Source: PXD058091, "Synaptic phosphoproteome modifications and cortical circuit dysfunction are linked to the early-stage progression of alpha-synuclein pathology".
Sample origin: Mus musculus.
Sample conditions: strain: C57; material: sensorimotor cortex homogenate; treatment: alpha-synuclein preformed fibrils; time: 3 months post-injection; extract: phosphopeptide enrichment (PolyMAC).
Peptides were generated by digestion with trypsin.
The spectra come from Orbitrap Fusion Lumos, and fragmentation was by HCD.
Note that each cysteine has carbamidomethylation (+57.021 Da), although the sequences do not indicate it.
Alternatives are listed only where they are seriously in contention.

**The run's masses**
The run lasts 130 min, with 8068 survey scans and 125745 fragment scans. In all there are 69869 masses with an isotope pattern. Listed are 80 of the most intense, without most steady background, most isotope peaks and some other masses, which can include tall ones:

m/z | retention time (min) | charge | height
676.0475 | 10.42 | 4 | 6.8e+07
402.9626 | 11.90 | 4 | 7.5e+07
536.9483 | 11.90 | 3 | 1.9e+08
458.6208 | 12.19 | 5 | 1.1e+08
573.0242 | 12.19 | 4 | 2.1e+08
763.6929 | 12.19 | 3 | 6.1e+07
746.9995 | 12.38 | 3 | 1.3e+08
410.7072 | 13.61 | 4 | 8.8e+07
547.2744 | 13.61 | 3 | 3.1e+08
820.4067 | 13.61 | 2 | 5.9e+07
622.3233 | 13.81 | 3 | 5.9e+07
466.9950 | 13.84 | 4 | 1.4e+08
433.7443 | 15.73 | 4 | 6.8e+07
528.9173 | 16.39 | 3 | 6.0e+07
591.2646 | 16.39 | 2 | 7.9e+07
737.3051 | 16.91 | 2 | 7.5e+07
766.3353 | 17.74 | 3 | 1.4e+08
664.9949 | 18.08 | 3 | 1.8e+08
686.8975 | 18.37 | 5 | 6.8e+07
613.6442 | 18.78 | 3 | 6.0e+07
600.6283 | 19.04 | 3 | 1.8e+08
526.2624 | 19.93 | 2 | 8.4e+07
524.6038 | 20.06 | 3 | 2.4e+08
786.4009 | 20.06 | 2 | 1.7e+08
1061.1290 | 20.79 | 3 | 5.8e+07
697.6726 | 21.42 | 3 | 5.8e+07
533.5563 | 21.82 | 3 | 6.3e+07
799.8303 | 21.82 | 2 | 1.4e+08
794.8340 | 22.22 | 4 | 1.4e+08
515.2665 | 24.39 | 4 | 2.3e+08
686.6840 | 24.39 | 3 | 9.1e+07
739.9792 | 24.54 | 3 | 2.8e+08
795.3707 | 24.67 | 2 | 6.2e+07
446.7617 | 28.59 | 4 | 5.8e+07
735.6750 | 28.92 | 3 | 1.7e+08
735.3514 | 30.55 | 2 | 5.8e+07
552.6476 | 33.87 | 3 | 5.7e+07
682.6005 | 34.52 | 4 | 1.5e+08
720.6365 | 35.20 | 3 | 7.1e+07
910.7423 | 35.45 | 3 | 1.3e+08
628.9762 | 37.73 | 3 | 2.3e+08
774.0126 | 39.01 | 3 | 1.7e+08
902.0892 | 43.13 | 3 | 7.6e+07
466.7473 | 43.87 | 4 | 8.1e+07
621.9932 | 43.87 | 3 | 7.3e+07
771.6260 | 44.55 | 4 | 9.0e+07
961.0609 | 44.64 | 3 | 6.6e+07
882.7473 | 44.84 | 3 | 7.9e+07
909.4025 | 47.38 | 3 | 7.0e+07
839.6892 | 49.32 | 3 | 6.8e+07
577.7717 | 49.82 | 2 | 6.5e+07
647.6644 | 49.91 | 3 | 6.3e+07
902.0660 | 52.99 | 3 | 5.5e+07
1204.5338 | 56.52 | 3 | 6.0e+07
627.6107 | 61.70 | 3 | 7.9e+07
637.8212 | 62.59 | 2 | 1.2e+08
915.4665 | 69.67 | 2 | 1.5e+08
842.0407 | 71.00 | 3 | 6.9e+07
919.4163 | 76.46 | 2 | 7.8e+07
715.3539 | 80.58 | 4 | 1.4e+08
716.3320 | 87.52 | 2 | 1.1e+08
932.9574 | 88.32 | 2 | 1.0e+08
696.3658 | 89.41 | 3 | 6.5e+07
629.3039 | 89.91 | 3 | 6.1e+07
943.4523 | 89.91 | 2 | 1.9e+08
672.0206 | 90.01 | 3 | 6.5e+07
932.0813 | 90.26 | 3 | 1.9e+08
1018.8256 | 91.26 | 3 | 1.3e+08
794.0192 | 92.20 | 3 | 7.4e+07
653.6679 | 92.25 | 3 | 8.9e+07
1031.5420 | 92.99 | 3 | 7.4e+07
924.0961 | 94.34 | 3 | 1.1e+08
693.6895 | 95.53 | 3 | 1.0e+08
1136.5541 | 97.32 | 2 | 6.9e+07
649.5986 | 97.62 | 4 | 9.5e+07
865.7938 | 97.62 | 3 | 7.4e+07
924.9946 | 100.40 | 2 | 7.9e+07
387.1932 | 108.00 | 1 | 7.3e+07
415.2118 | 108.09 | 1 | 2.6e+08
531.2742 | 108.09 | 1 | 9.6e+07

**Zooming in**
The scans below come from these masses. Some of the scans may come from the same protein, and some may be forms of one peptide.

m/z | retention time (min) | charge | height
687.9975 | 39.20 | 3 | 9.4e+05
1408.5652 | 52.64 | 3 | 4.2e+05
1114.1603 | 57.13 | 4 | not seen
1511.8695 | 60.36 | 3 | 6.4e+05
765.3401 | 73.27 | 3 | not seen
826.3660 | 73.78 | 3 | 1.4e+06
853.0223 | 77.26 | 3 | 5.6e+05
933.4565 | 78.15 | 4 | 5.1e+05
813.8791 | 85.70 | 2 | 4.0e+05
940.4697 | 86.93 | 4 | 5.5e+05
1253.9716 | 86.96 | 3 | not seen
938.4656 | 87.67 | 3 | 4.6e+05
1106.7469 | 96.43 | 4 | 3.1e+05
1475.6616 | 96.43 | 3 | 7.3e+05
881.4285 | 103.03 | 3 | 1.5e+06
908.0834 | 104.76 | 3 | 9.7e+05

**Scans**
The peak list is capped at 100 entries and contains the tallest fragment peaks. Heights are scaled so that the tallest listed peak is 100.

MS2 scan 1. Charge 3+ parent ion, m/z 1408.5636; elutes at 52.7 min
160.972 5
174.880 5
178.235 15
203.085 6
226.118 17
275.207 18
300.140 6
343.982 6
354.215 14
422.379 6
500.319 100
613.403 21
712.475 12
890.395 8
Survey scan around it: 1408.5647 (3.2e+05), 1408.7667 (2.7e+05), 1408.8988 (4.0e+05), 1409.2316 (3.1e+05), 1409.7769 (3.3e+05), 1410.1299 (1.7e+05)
Identified fragments:
- y2, 275.21
- y4, 500.32
- y5, 613.40
- y6, 712.48
- b2, 203.09
- b3, 300.14
- int(PQ), 226.12
- int(PQK), 354.22
Peptide call: MAPPPKEVEEDS(ph)EDEEMSEDEDDSS(ph)GEEEVVIPQKK as its M+1 isotope
Conf.: 10%
Next best: MAPPPKEVEEDS(ph)EDEEMSEDEDDS(ph)SGEEEVVIPQKK as its M+1 isotope, probability 10%; MAPPPKEVEEDS(ph)EDEEMS(ph)EDEDDSSGEEEVVIPQKK as its M+1 isotope, probability 10%; MAPPPKEVEEDSEDEEMS(ph)EDEDDSS(ph)GEEEVVIPQKK as its M+1 isotope, probability 10%; another sequence or form, probability 60%
Localization is not certain.

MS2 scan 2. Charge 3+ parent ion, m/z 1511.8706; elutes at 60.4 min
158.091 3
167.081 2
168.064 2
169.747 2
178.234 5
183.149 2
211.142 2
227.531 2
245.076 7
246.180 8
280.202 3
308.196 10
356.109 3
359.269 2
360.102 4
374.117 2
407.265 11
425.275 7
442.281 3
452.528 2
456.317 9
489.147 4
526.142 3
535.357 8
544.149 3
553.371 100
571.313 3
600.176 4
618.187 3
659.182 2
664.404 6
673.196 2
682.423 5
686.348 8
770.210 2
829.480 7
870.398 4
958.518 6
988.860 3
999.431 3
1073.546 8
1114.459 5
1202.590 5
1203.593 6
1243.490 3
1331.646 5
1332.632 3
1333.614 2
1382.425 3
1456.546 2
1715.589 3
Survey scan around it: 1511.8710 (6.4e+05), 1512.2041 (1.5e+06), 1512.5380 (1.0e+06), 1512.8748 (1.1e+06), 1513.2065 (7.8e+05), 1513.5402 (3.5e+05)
Identified fragments:
- y2, 246.18
- y3, 359.27
- y4, 456.32
- y5, 553.37
- y6, 682.42
- y7, 829.48
- y8, 958.52
- y9, 1073.55
- y10, 1202.59
- y11, 1331.65
- b4, 442.28
- b5, 571.31
- b6, 686.35
- y6-H2O, 664.40
- b8-H3PO4, 870.40
- b9-H3PO4, 999.43
- b10-H3PO4, 1114.46
- b11-H3PO4, 1243.49
- a2, 158.09
- int(PI-CO), 183.15
- int(PI), 211.14
- int(ED), 245.08
- int(PPI), 308.20
- int(EDE-H2O), 356.11
- int(DED), 360.10
- int(EDE), 374.12
- int(PPIV), 407.27
- int(DEDE), 489.15
- y10 isotope, 1203.59
Peptide call: NAKKEDS(ph)DEDEDEEDEDDS(ph)DEDEDDEEEDEFEPPIVK
Conf.: 90%

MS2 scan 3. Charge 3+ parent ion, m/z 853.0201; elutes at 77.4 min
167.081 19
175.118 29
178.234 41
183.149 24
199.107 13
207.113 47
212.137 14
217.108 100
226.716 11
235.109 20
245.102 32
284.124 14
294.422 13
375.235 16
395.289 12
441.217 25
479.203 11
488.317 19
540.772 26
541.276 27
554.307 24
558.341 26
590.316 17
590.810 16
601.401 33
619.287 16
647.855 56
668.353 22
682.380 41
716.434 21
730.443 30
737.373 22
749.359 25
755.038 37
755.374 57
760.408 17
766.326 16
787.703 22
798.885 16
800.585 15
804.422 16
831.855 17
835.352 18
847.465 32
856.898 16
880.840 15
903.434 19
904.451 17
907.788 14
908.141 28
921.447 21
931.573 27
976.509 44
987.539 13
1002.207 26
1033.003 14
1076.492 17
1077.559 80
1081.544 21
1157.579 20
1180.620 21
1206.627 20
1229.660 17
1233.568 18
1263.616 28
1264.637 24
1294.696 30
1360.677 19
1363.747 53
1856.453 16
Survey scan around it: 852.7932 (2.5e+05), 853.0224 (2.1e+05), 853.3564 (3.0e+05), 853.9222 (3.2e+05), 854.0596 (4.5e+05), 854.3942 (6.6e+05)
Identified fragments:
- y1, 175.12
- y3, 375.24
- y4, 488.32
- y5, 601.40
- y6, 716.43
- y7, 847.47
- y8, 976.51
- y9, 1077.56
- y11, 1263.62
- y12, 1360.68
- b6, 766.33
- b4-H3PO4, 441.22
- b5-H3PO4, 554.31
- b6-H3PO4, 668.35
- b7-H3PO4, 835.35
- int(PGE), 284.12
Peptide call: SRQS(ph)LNS(ph)PS(ph)PGETEMDLLVTR
Conf.: 50%
Next best: S(ph)RQSLNS(ph)PS(ph)PGETEMDLLVTR, probability 45%
Localization is not certain.

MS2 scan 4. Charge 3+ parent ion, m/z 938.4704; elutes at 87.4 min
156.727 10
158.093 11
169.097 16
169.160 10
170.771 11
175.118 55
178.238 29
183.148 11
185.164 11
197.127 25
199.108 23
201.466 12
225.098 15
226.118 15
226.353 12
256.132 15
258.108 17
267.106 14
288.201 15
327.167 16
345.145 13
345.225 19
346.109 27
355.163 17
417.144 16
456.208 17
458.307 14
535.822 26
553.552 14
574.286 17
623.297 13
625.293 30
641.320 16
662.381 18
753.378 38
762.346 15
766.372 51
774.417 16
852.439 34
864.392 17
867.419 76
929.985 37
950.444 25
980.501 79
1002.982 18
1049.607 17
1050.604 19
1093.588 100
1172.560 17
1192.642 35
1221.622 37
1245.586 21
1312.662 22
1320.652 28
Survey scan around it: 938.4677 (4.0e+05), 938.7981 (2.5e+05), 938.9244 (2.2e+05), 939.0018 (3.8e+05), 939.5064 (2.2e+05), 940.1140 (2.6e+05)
Identified fragments:
- y1, 175.12
- y3, 345.23
- y6, 766.37
- y7, 867.42
- y8, 980.50
- y9, 1093.59
- y10, 1192.64
- b9, 950.44
- y1-NH3, 158.09
- b7-H3PO4, 625.29
- b8-H3PO4, 753.38
- int(GAE), 258.11
- int(PTGA), 327.17
- int(PTGAE), 456.21
Peptide call: LGGS(ph)QEAKVPTGAESQVLLTYEEVAR as its M+1 isotope
Conf.: 85%
Next best: another sequence or form, probability 15%

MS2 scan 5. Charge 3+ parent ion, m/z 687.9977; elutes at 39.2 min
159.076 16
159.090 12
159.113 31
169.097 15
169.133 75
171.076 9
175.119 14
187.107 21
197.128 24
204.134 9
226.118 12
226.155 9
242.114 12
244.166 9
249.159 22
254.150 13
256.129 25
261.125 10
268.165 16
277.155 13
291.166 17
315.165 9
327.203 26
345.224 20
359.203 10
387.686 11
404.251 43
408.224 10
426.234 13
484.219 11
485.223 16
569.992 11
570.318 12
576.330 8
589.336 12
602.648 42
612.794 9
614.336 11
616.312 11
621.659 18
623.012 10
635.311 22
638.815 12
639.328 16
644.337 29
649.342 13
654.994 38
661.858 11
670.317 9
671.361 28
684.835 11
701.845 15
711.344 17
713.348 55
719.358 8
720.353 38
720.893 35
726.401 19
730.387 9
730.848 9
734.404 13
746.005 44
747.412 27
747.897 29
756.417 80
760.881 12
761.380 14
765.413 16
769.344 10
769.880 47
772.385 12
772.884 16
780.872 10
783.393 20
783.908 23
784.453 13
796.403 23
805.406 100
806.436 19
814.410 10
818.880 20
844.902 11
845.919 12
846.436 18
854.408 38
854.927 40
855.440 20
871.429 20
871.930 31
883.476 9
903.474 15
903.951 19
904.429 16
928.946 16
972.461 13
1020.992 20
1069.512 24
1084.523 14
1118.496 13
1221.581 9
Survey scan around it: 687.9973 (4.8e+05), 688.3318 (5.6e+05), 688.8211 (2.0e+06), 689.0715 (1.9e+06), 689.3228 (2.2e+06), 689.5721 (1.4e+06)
Identified fragments:
- y3, 291.17
- y4, 404.25
- y13^2+, 769.34
- y14^2+, 818.88
- y15^2+, 854.41
- y17^3+, 635.31
- b2, 159.08
- b3, 256.13
- b5, 426.23
- y12-H3PO4^2+, 684.84
- y13-H3PO4^2+, 720.35
- y14-H3PO4^2+, 769.88
- y15-H3PO4^2+, 805.41
- y16-H3PO4^2+, 854.93
- y17-H3PO4^2+, 903.47
- y18-NH3^2+, 972.46
- b5-H2O, 408.22
- b12-H3PO4^2+, 589.34
- b15-H3PO4^2+, 780.87
- int(GPV), 254.15
- int(PVA), 268.17
Peptide call: TGPVAVASLRRS(ph)TS(ph)DIGSK
Conf.: 30%
Next best: TGPVAVAS(ph)LRRSTS(ph)DIGSK, probability 20%; TGPVAVASLRRS(ph)T(ph)SDIGSK, probability 15%; TGPVAVAS(ph)LRRST(ph)SDIGSK, probability 10%; another sequence or form, probability 25%
Localization is not certain.

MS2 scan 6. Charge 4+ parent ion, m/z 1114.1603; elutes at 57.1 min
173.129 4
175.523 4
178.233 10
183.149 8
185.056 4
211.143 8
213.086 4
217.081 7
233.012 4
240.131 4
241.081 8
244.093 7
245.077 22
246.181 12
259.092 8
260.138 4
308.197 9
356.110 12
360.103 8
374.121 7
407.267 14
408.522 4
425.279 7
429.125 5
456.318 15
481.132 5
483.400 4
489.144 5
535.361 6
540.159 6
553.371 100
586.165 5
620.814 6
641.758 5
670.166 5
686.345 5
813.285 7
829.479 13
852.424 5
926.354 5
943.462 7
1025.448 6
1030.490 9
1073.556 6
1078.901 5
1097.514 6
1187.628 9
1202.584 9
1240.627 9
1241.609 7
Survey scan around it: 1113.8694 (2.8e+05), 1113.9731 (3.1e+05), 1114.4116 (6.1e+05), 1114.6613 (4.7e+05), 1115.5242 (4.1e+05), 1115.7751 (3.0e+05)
Identified fragments:
- y2, 246.18
- y4, 456.32
- y5, 553.37
- y7, 829.48
- y9, 1073.56
- y10, 1202.58
- b6, 686.35
- int(PPI), 308.20
- int(EDE-H2O), 356.11
- int(DED), 360.10
- int(EDE), 374.12
- int(PPIV), 407.27
- int(DEDE), 489.14
Peptide call: NAKKEDSDEDEDEEDEDDS(ph)DEDEDDEEEDEFEPPIVK
Conf.: 30%
Next best: NAKKEDS(ph)DEDEDEEDEDDSDEDEDDEEEDEFEPPIVK, probability 30%; another sequence or form, probability 40%
Localization is not certain.

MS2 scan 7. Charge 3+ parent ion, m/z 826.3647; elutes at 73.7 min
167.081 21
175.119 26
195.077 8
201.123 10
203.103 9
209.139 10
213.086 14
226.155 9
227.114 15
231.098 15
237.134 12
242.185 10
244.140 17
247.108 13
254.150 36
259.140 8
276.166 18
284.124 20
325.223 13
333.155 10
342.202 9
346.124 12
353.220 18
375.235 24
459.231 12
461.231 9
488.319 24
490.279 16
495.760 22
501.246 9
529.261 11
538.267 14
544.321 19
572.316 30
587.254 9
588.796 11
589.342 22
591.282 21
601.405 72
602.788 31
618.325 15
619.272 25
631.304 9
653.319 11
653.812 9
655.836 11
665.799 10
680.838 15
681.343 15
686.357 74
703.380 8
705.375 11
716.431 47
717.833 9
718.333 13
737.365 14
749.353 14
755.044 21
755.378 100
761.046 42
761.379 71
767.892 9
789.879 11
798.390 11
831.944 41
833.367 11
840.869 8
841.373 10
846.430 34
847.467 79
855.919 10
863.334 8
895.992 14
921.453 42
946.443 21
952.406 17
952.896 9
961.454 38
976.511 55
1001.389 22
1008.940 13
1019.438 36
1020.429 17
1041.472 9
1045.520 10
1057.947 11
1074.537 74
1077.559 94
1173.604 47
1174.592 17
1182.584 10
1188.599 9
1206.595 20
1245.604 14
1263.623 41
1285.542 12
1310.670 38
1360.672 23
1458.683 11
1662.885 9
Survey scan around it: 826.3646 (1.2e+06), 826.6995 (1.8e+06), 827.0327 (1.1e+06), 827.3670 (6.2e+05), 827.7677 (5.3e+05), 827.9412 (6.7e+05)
Identified fragments:
- y1, 175.12
- y2, 276.17
- y3, 375.24
- y4, 488.32
- y5, 601.41
- y6, 716.43
- y7, 847.47
- y8, 976.51
- y9, 1077.56
- y10, 1206.60
- y11, 1263.62
- y12, 1360.67
- y12^2+, 680.84
- b2, 244.14
- b4, 459.23
- b5, 572.32
- b6, 686.36
- y2-NH3, 259.14
- y10-H2O, 1188.60
- y11-H2O, 1245.60
- b2-NH3, 227.11
- b7-H3PO4, 755.38
- b9-H3PO4, 1019.44
- b11-H3PO4^2+, 587.25
- a5, 544.32
- int(PGE), 284.12
- int(DLL), 342.20
- y12^2+ isotope, 681.34
Peptide call: SRQSLNS(ph)PS(ph)PGETEMDLLVTR
Conf.: 99%

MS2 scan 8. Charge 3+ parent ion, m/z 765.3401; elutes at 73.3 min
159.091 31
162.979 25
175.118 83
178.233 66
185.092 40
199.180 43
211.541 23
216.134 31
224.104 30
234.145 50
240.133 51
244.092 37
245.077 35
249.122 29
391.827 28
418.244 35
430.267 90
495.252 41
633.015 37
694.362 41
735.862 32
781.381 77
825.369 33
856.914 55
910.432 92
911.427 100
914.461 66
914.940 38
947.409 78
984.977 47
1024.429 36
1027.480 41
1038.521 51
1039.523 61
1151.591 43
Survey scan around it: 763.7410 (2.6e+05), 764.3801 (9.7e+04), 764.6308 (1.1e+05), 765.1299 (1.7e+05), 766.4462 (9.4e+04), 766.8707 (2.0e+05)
Identified fragments:
- y1, 175.12
- y4, 418.24
- y6, 694.36
- y7, 781.38
- y8, 910.43
- y9, 1038.52
- y10, 1151.59
- y15^2+, 856.91
- b3-H3PO4, 240.13
- b15-H3PO4^2+, 825.37
- y9 isotope, 1039.52
Peptide call: GLS(ph)EDTTEETLKESFEGSVR
Conf.: 80%
Next best: GLSEDT(ph)TEETLKESFEGSVR, probability 5%; GLSEDTT(ph)EETLKESFEGSVR, probability 5%
Localization is not certain.

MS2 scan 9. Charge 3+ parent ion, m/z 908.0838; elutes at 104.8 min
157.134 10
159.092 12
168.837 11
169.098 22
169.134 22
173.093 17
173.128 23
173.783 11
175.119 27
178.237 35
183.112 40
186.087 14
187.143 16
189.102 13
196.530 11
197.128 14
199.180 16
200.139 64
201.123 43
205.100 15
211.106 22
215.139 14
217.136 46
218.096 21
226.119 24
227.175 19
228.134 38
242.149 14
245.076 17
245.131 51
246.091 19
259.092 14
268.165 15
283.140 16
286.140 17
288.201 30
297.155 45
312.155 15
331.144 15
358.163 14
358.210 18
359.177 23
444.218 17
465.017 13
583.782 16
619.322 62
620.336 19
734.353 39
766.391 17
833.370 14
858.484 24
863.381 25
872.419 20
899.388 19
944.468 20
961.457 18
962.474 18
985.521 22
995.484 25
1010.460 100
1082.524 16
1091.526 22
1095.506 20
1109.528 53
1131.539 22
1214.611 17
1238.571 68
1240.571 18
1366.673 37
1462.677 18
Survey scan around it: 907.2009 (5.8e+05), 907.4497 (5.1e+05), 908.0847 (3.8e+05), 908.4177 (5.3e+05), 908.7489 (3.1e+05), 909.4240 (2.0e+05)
Identified fragments:
- y1, 175.12
- y2, 288.20
- y5, 619.32
- y6, 734.35
- y8, 1010.46
- y9, 1109.53
- y10, 1238.57
- y11, 1366.67
- b2, 228.13
- y9-H2O, 1091.53
- b2-NH3, 211.11
- b3-H3PO4, 297.16
- b4-H3PO4, 444.22
- a2, 200.14
- int(DEL), 358.16
Peptide call: NLS(ph)FNITEDELKEVFEDAMEIR
Conf.: 65%
Next best: NLSFNIT(ph)EDELKEVFEDAMEIR, probability 30%
Localization is not certain.

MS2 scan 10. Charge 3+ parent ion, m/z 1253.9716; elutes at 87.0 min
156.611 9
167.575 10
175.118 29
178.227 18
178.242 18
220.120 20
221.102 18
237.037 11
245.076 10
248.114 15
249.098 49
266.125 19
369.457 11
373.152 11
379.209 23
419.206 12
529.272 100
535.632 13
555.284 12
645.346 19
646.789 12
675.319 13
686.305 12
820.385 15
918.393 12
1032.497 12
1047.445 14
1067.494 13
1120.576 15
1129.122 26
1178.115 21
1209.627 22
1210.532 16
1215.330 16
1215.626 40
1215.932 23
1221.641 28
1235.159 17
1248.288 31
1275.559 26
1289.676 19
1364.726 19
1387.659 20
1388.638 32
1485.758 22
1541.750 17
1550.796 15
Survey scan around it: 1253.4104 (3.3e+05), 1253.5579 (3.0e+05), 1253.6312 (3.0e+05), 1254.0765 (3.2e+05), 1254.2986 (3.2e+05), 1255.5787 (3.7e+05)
Identified fragments:
- y1, 175.12
- y4, 529.27
- y11, 1387.66
- b2, 266.13
- b3, 379.21
- b12^2+, 646.79
- b23^2+, 1235.16
- y11-H3PO4, 1289.68
- y11-H3PO4^2+, 645.35
- y19-NH3^2+, 1120.58
- b2-H2O, 248.11
- b2-NH3, 249.10
- b4-NH3, 419.21
- b6-NH3, 675.32
- b9-NH3, 918.39
- b10-NH3, 1047.45
- b12-NH3, 1275.56
- b13-NH3, 1388.64
- b22-NH3^2+, 1178.12
- int(DE), 245.08
Peptide call: QHLGQQGADEEVIPVTQETVVLPIPVRDT(ph)PQER as its M+1 isotope
Conf.: 30%
Next best: QHLGQQGADEEVIPVTQ(deam)ETVVLPIPVRDT(ph)PQER, probability 15%; another sequence or form, probability 55%
Either deamidation, or the instrument picked a heavier isotope.

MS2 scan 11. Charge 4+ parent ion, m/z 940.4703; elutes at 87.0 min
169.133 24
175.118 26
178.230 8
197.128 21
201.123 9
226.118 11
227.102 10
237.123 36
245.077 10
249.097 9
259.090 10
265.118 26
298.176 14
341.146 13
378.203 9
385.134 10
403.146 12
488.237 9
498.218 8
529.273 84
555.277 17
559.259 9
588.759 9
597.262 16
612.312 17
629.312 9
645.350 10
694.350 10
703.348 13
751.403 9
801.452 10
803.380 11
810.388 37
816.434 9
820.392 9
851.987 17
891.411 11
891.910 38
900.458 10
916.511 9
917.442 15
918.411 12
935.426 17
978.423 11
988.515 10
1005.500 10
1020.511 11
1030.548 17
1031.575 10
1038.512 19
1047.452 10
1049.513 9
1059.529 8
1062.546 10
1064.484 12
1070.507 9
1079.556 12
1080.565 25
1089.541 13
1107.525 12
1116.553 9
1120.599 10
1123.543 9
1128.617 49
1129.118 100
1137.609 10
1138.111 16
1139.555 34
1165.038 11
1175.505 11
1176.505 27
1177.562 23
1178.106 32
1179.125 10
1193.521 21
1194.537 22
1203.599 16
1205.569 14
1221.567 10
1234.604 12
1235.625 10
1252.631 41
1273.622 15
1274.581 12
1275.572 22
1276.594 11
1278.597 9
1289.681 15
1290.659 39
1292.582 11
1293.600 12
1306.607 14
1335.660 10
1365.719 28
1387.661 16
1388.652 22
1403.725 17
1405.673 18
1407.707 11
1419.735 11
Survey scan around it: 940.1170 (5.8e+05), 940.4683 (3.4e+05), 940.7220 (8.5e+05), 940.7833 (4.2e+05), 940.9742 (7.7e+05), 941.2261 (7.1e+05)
Identified fragments:
- y1, 175.12
- y4, 529.27
- y11, 1387.66
- y11^2+, 694.35
- y15^2+, 900.46
- y18^2+, 1079.56
- b8, 820.39
- b9, 935.43
- b10, 1064.48
- b11, 1193.52
- b11^2+, 597.26
- b12, 1292.58
- b13, 1405.67
- b13^2+, 703.35
- y5-H3PO4, 612.31
- y11-H3PO4, 1289.68
- y11-H3PO4^2+, 645.35
- y17-NH3^2+, 1020.51
- y18-H3PO4^2+, 1030.55
- y20-H3PO4^2+, 1128.62
- y24-H2O^2+, 1403.73
- b2-NH3, 249.10
- b8-NH3, 803.38
- b9-NH3, 918.41
- b10-NH3, 1047.45
- b11-H2O, 1175.51
- b11-NH3, 1176.51
- b11-NH3^2+, 588.76
- b12-H2O, 1274.58
- b12-NH3, 1275.57
- b13-NH3, 1388.65
- b22-NH3^2+, 1178.11
- int(PVT), 298.18
- int(PVTQE), 555.28
- y20-H3PO4^2+ isotope, 1129.12
Peptide call: QHLGQQGADEEVIPVTQETVVLPIPVRDT(ph)PQER
Conf.: 90%
Probable co-eluting peptide: EASDIILTDDNFTSIVK [z=2] - b4 403.15, b6 629.31, y9 1038.51, y10 1139.56, y12 1365.72

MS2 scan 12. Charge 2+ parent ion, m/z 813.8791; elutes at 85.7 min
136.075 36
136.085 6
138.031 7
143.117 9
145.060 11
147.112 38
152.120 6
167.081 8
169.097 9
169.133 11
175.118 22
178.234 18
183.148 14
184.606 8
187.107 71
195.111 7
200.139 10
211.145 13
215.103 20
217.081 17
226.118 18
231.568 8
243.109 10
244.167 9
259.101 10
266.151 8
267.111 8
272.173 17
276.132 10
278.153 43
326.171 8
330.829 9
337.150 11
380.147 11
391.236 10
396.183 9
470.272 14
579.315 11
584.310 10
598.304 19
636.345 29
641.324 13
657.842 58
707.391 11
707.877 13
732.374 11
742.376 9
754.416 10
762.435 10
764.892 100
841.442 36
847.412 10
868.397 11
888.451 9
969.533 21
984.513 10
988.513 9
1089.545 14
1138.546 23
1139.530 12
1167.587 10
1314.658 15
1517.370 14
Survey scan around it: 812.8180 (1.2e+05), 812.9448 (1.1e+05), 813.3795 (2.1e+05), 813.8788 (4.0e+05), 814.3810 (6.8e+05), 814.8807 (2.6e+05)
Identified fragments:
- y1, 147.11
- y2, 278.15
- y3, 391.24
- y5, 641.32
- y6, 754.42
- y7, 841.44
- y8, 969.53
- b2, 215.10
- y10-H3PO4, 1167.59
- y10-H3PO4^2+, 584.31
- y11-H3PO4, 1314.66
- y11-H3PO4^2+, 657.84
- b8-H3PO4, 888.45
- b10-H3PO4, 1138.55
- a2, 187.11
- prec-H3PO4^2+, 764.89
- immonium Y, 136.08
Peptide call: DVFS(ph)EKSLSYLMK
Conf.: 99%

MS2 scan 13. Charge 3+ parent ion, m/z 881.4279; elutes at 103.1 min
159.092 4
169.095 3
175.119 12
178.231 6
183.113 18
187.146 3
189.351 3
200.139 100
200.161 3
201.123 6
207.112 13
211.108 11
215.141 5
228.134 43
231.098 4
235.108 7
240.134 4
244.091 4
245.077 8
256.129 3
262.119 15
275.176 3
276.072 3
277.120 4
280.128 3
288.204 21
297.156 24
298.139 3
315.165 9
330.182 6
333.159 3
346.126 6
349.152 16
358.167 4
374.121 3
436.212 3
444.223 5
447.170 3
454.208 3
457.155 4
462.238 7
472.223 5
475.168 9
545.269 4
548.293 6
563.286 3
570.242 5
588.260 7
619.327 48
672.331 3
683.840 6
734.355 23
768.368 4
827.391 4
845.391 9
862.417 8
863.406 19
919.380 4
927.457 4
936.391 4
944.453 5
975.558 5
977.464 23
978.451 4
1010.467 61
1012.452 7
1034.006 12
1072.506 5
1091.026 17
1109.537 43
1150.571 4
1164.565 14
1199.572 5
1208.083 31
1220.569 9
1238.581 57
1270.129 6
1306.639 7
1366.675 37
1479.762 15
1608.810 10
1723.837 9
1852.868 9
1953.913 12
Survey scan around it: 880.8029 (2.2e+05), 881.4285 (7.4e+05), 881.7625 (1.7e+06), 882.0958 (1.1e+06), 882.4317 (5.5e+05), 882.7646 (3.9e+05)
Identified fragments:
- y1, 175.12
- y2, 288.20
- y4, 548.29
- y5, 619.33
- y6, 734.36
- y7, 863.41
- y8, 1010.47
- y9, 1109.54
- y10, 1238.58
- y11, 1366.68
- y11^2+, 683.84
- y12, 1479.76
- y13, 1608.81
- y14, 1723.84
- y14^2+, 862.42
- y15, 1852.87
- y16, 1953.91
- y16^2+, 977.46
- y17^2+, 1034.01
- y18^2+, 1091.03
- y19^2+, 1164.57
- y20^2+, 1208.08
- b2, 228.13
- b3, 315.17
- b4, 462.24
- y7-H2O, 845.39
- y10-H2O, 1220.57
- y20-NH3^2+, 1199.57
- b2-NH3, 211.11
- b3-H2O, 297.16
- b3-NH3, 298.14
- b4-H2O, 444.22
- b6-NH3, 672.33
- a2, 200.14
- int(LS-H2O), 183.11
- int(IT-CO), 187.15
- int(LS), 201.12
- int(SF-CO), 207.11
- int(IT), 215.14
- int(TE), 231.10
- int(SF), 235.11
- int(ED), 245.08
- int(FN), 262.12
- int(FE), 277.12
- int(TED), 346.13
- int(SFN), 349.15
- int(EDE), 374.12
- int(TEDE), 475.17
Peptide call: NLSFNITEDELKEVFEDAMEIR
Conf.: 99%

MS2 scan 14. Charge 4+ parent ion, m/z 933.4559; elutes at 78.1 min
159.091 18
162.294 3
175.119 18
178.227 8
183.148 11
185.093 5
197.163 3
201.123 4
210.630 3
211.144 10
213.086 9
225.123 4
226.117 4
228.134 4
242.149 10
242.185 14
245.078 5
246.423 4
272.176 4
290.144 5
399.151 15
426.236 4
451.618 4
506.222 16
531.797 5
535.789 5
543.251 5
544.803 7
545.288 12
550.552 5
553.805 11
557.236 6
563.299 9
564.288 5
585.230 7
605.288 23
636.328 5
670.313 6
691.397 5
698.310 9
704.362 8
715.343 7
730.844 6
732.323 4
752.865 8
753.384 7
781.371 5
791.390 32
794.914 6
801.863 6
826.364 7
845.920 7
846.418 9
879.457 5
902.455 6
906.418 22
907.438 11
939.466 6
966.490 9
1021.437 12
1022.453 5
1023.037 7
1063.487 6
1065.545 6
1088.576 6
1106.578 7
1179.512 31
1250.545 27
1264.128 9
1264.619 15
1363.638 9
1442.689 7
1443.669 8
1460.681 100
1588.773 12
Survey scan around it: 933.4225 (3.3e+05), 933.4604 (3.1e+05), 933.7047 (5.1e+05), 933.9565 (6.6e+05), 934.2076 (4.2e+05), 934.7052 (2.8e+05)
Identified fragments:
- y1, 175.12
- y2, 290.14
- y4, 506.22
- y5, 605.29
- y6, 704.36
- y7, 791.39
- y8, 906.42
- y9, 1021.44
- y11, 1179.51
- y12, 1250.55
- y13, 1363.64
- y14, 1460.68
- y14^2+, 730.84
- y15, 1588.77
- y23^2+, 1264.13
- b2, 242.19
- b7, 902.46
- b14^2+, 801.86
- y14-H2O, 1442.69
- y14-NH3, 1443.67
- b4-H3PO4, 426.24
- b5-H3PO4, 563.30
- b6-H3PO4, 691.40
- b9-H2O^2+, 543.25
- b10-H3PO4, 1106.58
- b10-H3PO4^2+, 553.81
- b14-H3PO4^2+, 752.87
- b15-H3PO4^2+, 845.92
- b17-H3PO4^2+, 966.49
- b18-H3PO4^2+, 1023.04
- b18-NH3^2+, 1063.49
- int(PL-CO), 183.15
- int(PD-CO), 185.09
- int(PL), 211.14
- int(PD), 213.09
- int(LN), 228.13
- int(LQ), 242.15
- int(ED), 245.08
- int(PDAD), 399.15
- int(PDADW), 585.23
- int(PDADWL), 698.31
- immonium W, 159.09
- b15-H3PO4^2+ isotope, 846.42
- y23^2+ isotope, 1264.62
Peptide call: KLS(ph)DHKLNSTPDADWLQLKPLAGTDDSVVSEDR
Conf.: 50%
Next best: KLSDHKLNST(ph)PDADWLQLKPLAGTDDSVVSEDR, probability 35%; KLSDHKLNS(ph)TPDADWLQLKPLAGTDDSVVSEDR, probability 15%
Localization is not certain.

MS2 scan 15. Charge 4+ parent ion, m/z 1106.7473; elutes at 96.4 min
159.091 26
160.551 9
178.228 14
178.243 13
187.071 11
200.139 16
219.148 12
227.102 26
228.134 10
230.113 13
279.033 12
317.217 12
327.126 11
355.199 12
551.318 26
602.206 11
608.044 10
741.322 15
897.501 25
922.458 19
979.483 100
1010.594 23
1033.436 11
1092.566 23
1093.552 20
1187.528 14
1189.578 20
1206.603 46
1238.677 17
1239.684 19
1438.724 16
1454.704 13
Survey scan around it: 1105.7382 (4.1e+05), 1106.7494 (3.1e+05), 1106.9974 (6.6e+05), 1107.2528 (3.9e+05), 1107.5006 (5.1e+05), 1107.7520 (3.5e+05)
Identified fragments:
- y3, 317.22
- y5, 551.32
- y8, 922.46
- y9, 979.48
- y10, 1092.57
- y11, 1206.60
- b9, 897.50
- b10, 1010.59
- y11-NH3, 1189.58
- b4-H2O, 355.20
- int(NL-CO), 200.14
- int(PE), 227.10
- int(NL), 228.13
- int(TQ), 230.11
- immonium W, 159.09
Peptide call: TASIKPEVALLDTQDMENMS(ph)DDDGWEFVNLGDQQSFGIK
Conf.: 45%
Next best: TASIKPEVALLDT(ph)QDMENMSDDDGWEFVNLGDQQSFGIK, probability 15%; another sequence or form, probability 40%
Localization is not certain.

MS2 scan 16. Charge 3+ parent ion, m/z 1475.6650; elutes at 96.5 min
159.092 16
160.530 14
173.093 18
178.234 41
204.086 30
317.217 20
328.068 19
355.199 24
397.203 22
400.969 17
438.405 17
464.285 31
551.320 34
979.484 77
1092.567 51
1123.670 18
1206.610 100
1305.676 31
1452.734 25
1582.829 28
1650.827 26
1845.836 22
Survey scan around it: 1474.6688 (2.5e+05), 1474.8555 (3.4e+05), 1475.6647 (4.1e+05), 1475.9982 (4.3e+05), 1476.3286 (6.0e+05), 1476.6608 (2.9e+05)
Identified fragments:
- y3, 317.22
- y4, 464.29
- y5, 551.32
- y9, 979.48
- y10, 1092.57
- y11, 1206.61
- y12, 1305.68
- y13, 1452.73
- b2, 173.09
- b11, 1123.67
- b15, 1582.83
- b4-H2O, 355.20
- immonium W, 159.09
Peptide call: TASIKPEVALLDTQDMENMS(ph)DDDGWEFVNLGDQQSFGIK as its M+1 isotope
Conf.: 80%
Next best: TASIKPEVALLDTQDMEN(deam)MS(ph)DDDGWEFVNLGDQQSFGIK, probability 5%; another sequence or form, probability 15%
Either deamidation, or the instrument picked a heavier isotope.

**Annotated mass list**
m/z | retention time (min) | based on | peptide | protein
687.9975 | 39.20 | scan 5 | TGPVAVASLRRS(ph)TS(ph)DIGSK (only a guess) | RIKEN cDNA D430041D05 gene (A0A2R8VKG2), if the peptide is right
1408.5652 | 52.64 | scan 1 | MAPPPKEVEEDS(ph)EDEEMSEDEDDSS(ph)GEEEVVIPQKK as its M+1 isotope (only a guess) | Ncl, if the peptide is right
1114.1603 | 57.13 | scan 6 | NAKKEDSDEDEDEEDEDDS(ph)DEDEDDEEEDEFEPPIVK (only a guess) | Ncl, if the peptide is right
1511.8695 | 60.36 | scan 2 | NAKKEDS(ph)DEDEDEEDEDDS(ph)DEDEDDEEEDEFEPPIVK | Ncl
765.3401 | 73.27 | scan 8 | GLS(ph)EDTTEETLKESFEGSVR (site uncertain) | Ncl
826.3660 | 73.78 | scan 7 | SRQSLNS(ph)PS(ph)PGETEMDLLVTR | RIKEN cDNA D430041D05 gene (A0A2R8VKG2)
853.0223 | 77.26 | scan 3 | SRQS(ph)LNS(ph)PS(ph)PGETEMDLLVTR (site uncertain) | RIKEN cDNA D430041D05 gene (A0A2R8VKG2)
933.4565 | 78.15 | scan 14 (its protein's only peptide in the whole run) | KLS(ph)DHKLNSTPDADWLQLKPLAGTDDSVVSEDR (site uncertain) | Slc39a10 (rests on one peptide)
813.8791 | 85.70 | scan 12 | DVFS(ph)EKSLSYLMK | Mpp3
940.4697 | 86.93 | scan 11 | QHLGQQGADEEVIPVTQETVVLPIPVRDT(ph)PQER | RIKEN cDNA D430041D05 gene (A0A2R8VKG2)
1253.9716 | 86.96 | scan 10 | QHLGQQGADEEVIPVTQETVVLPIPVRDT(ph)PQER as its M+1 isotope (only a guess) | RIKEN cDNA D430041D05 gene (A0A2R8VKG2), if the peptide is right
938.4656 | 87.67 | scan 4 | LGGS(ph)QEAKVPTGAESQVLLTYEEVAR as its M+1 isotope | Mpp3
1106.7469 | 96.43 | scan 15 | TASIKPEVALLDTQDMENMS(ph)DDDGWEFVNLGDQQSFGIK (only a guess) | Ipo5, if the peptide is right
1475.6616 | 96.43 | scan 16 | TASIKPEVALLDTQDMENMS(ph)DDDGWEFVNLGDQQSFGIK as its M+1 isotope (uncertain) | Ipo5
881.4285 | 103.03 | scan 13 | NLSFNITEDELKEVFEDAMEIR | Ncl
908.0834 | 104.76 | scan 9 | NLS(ph)FNITEDELKEVFEDAMEIR (site uncertain) | Ncl

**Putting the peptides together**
- Scans 2, 8, 9 and 13: 3 peptides of Nucleolin (Ncl, P09405). These scans cover residues 139-175, 401-422 and 575-594 of its 707 residues. Scans 1 and 6 may belong here too.
- Scans 3, 7 and 11: 2 peptides of RIKEN cDNA D430041D05 gene (D430041D05Rik, A0A2R8VKG2). These scans cover residues 1486-1518 and 1723-1743 of its 2099 residues. Scans 5 and 10 may belong here too.
- Scans 4 and 12: 2 peptides of MAGUK p55 subfamily member 3 (Mpp3, O88910). These scans cover residues 36-48 and 351-376 of its 568 residues.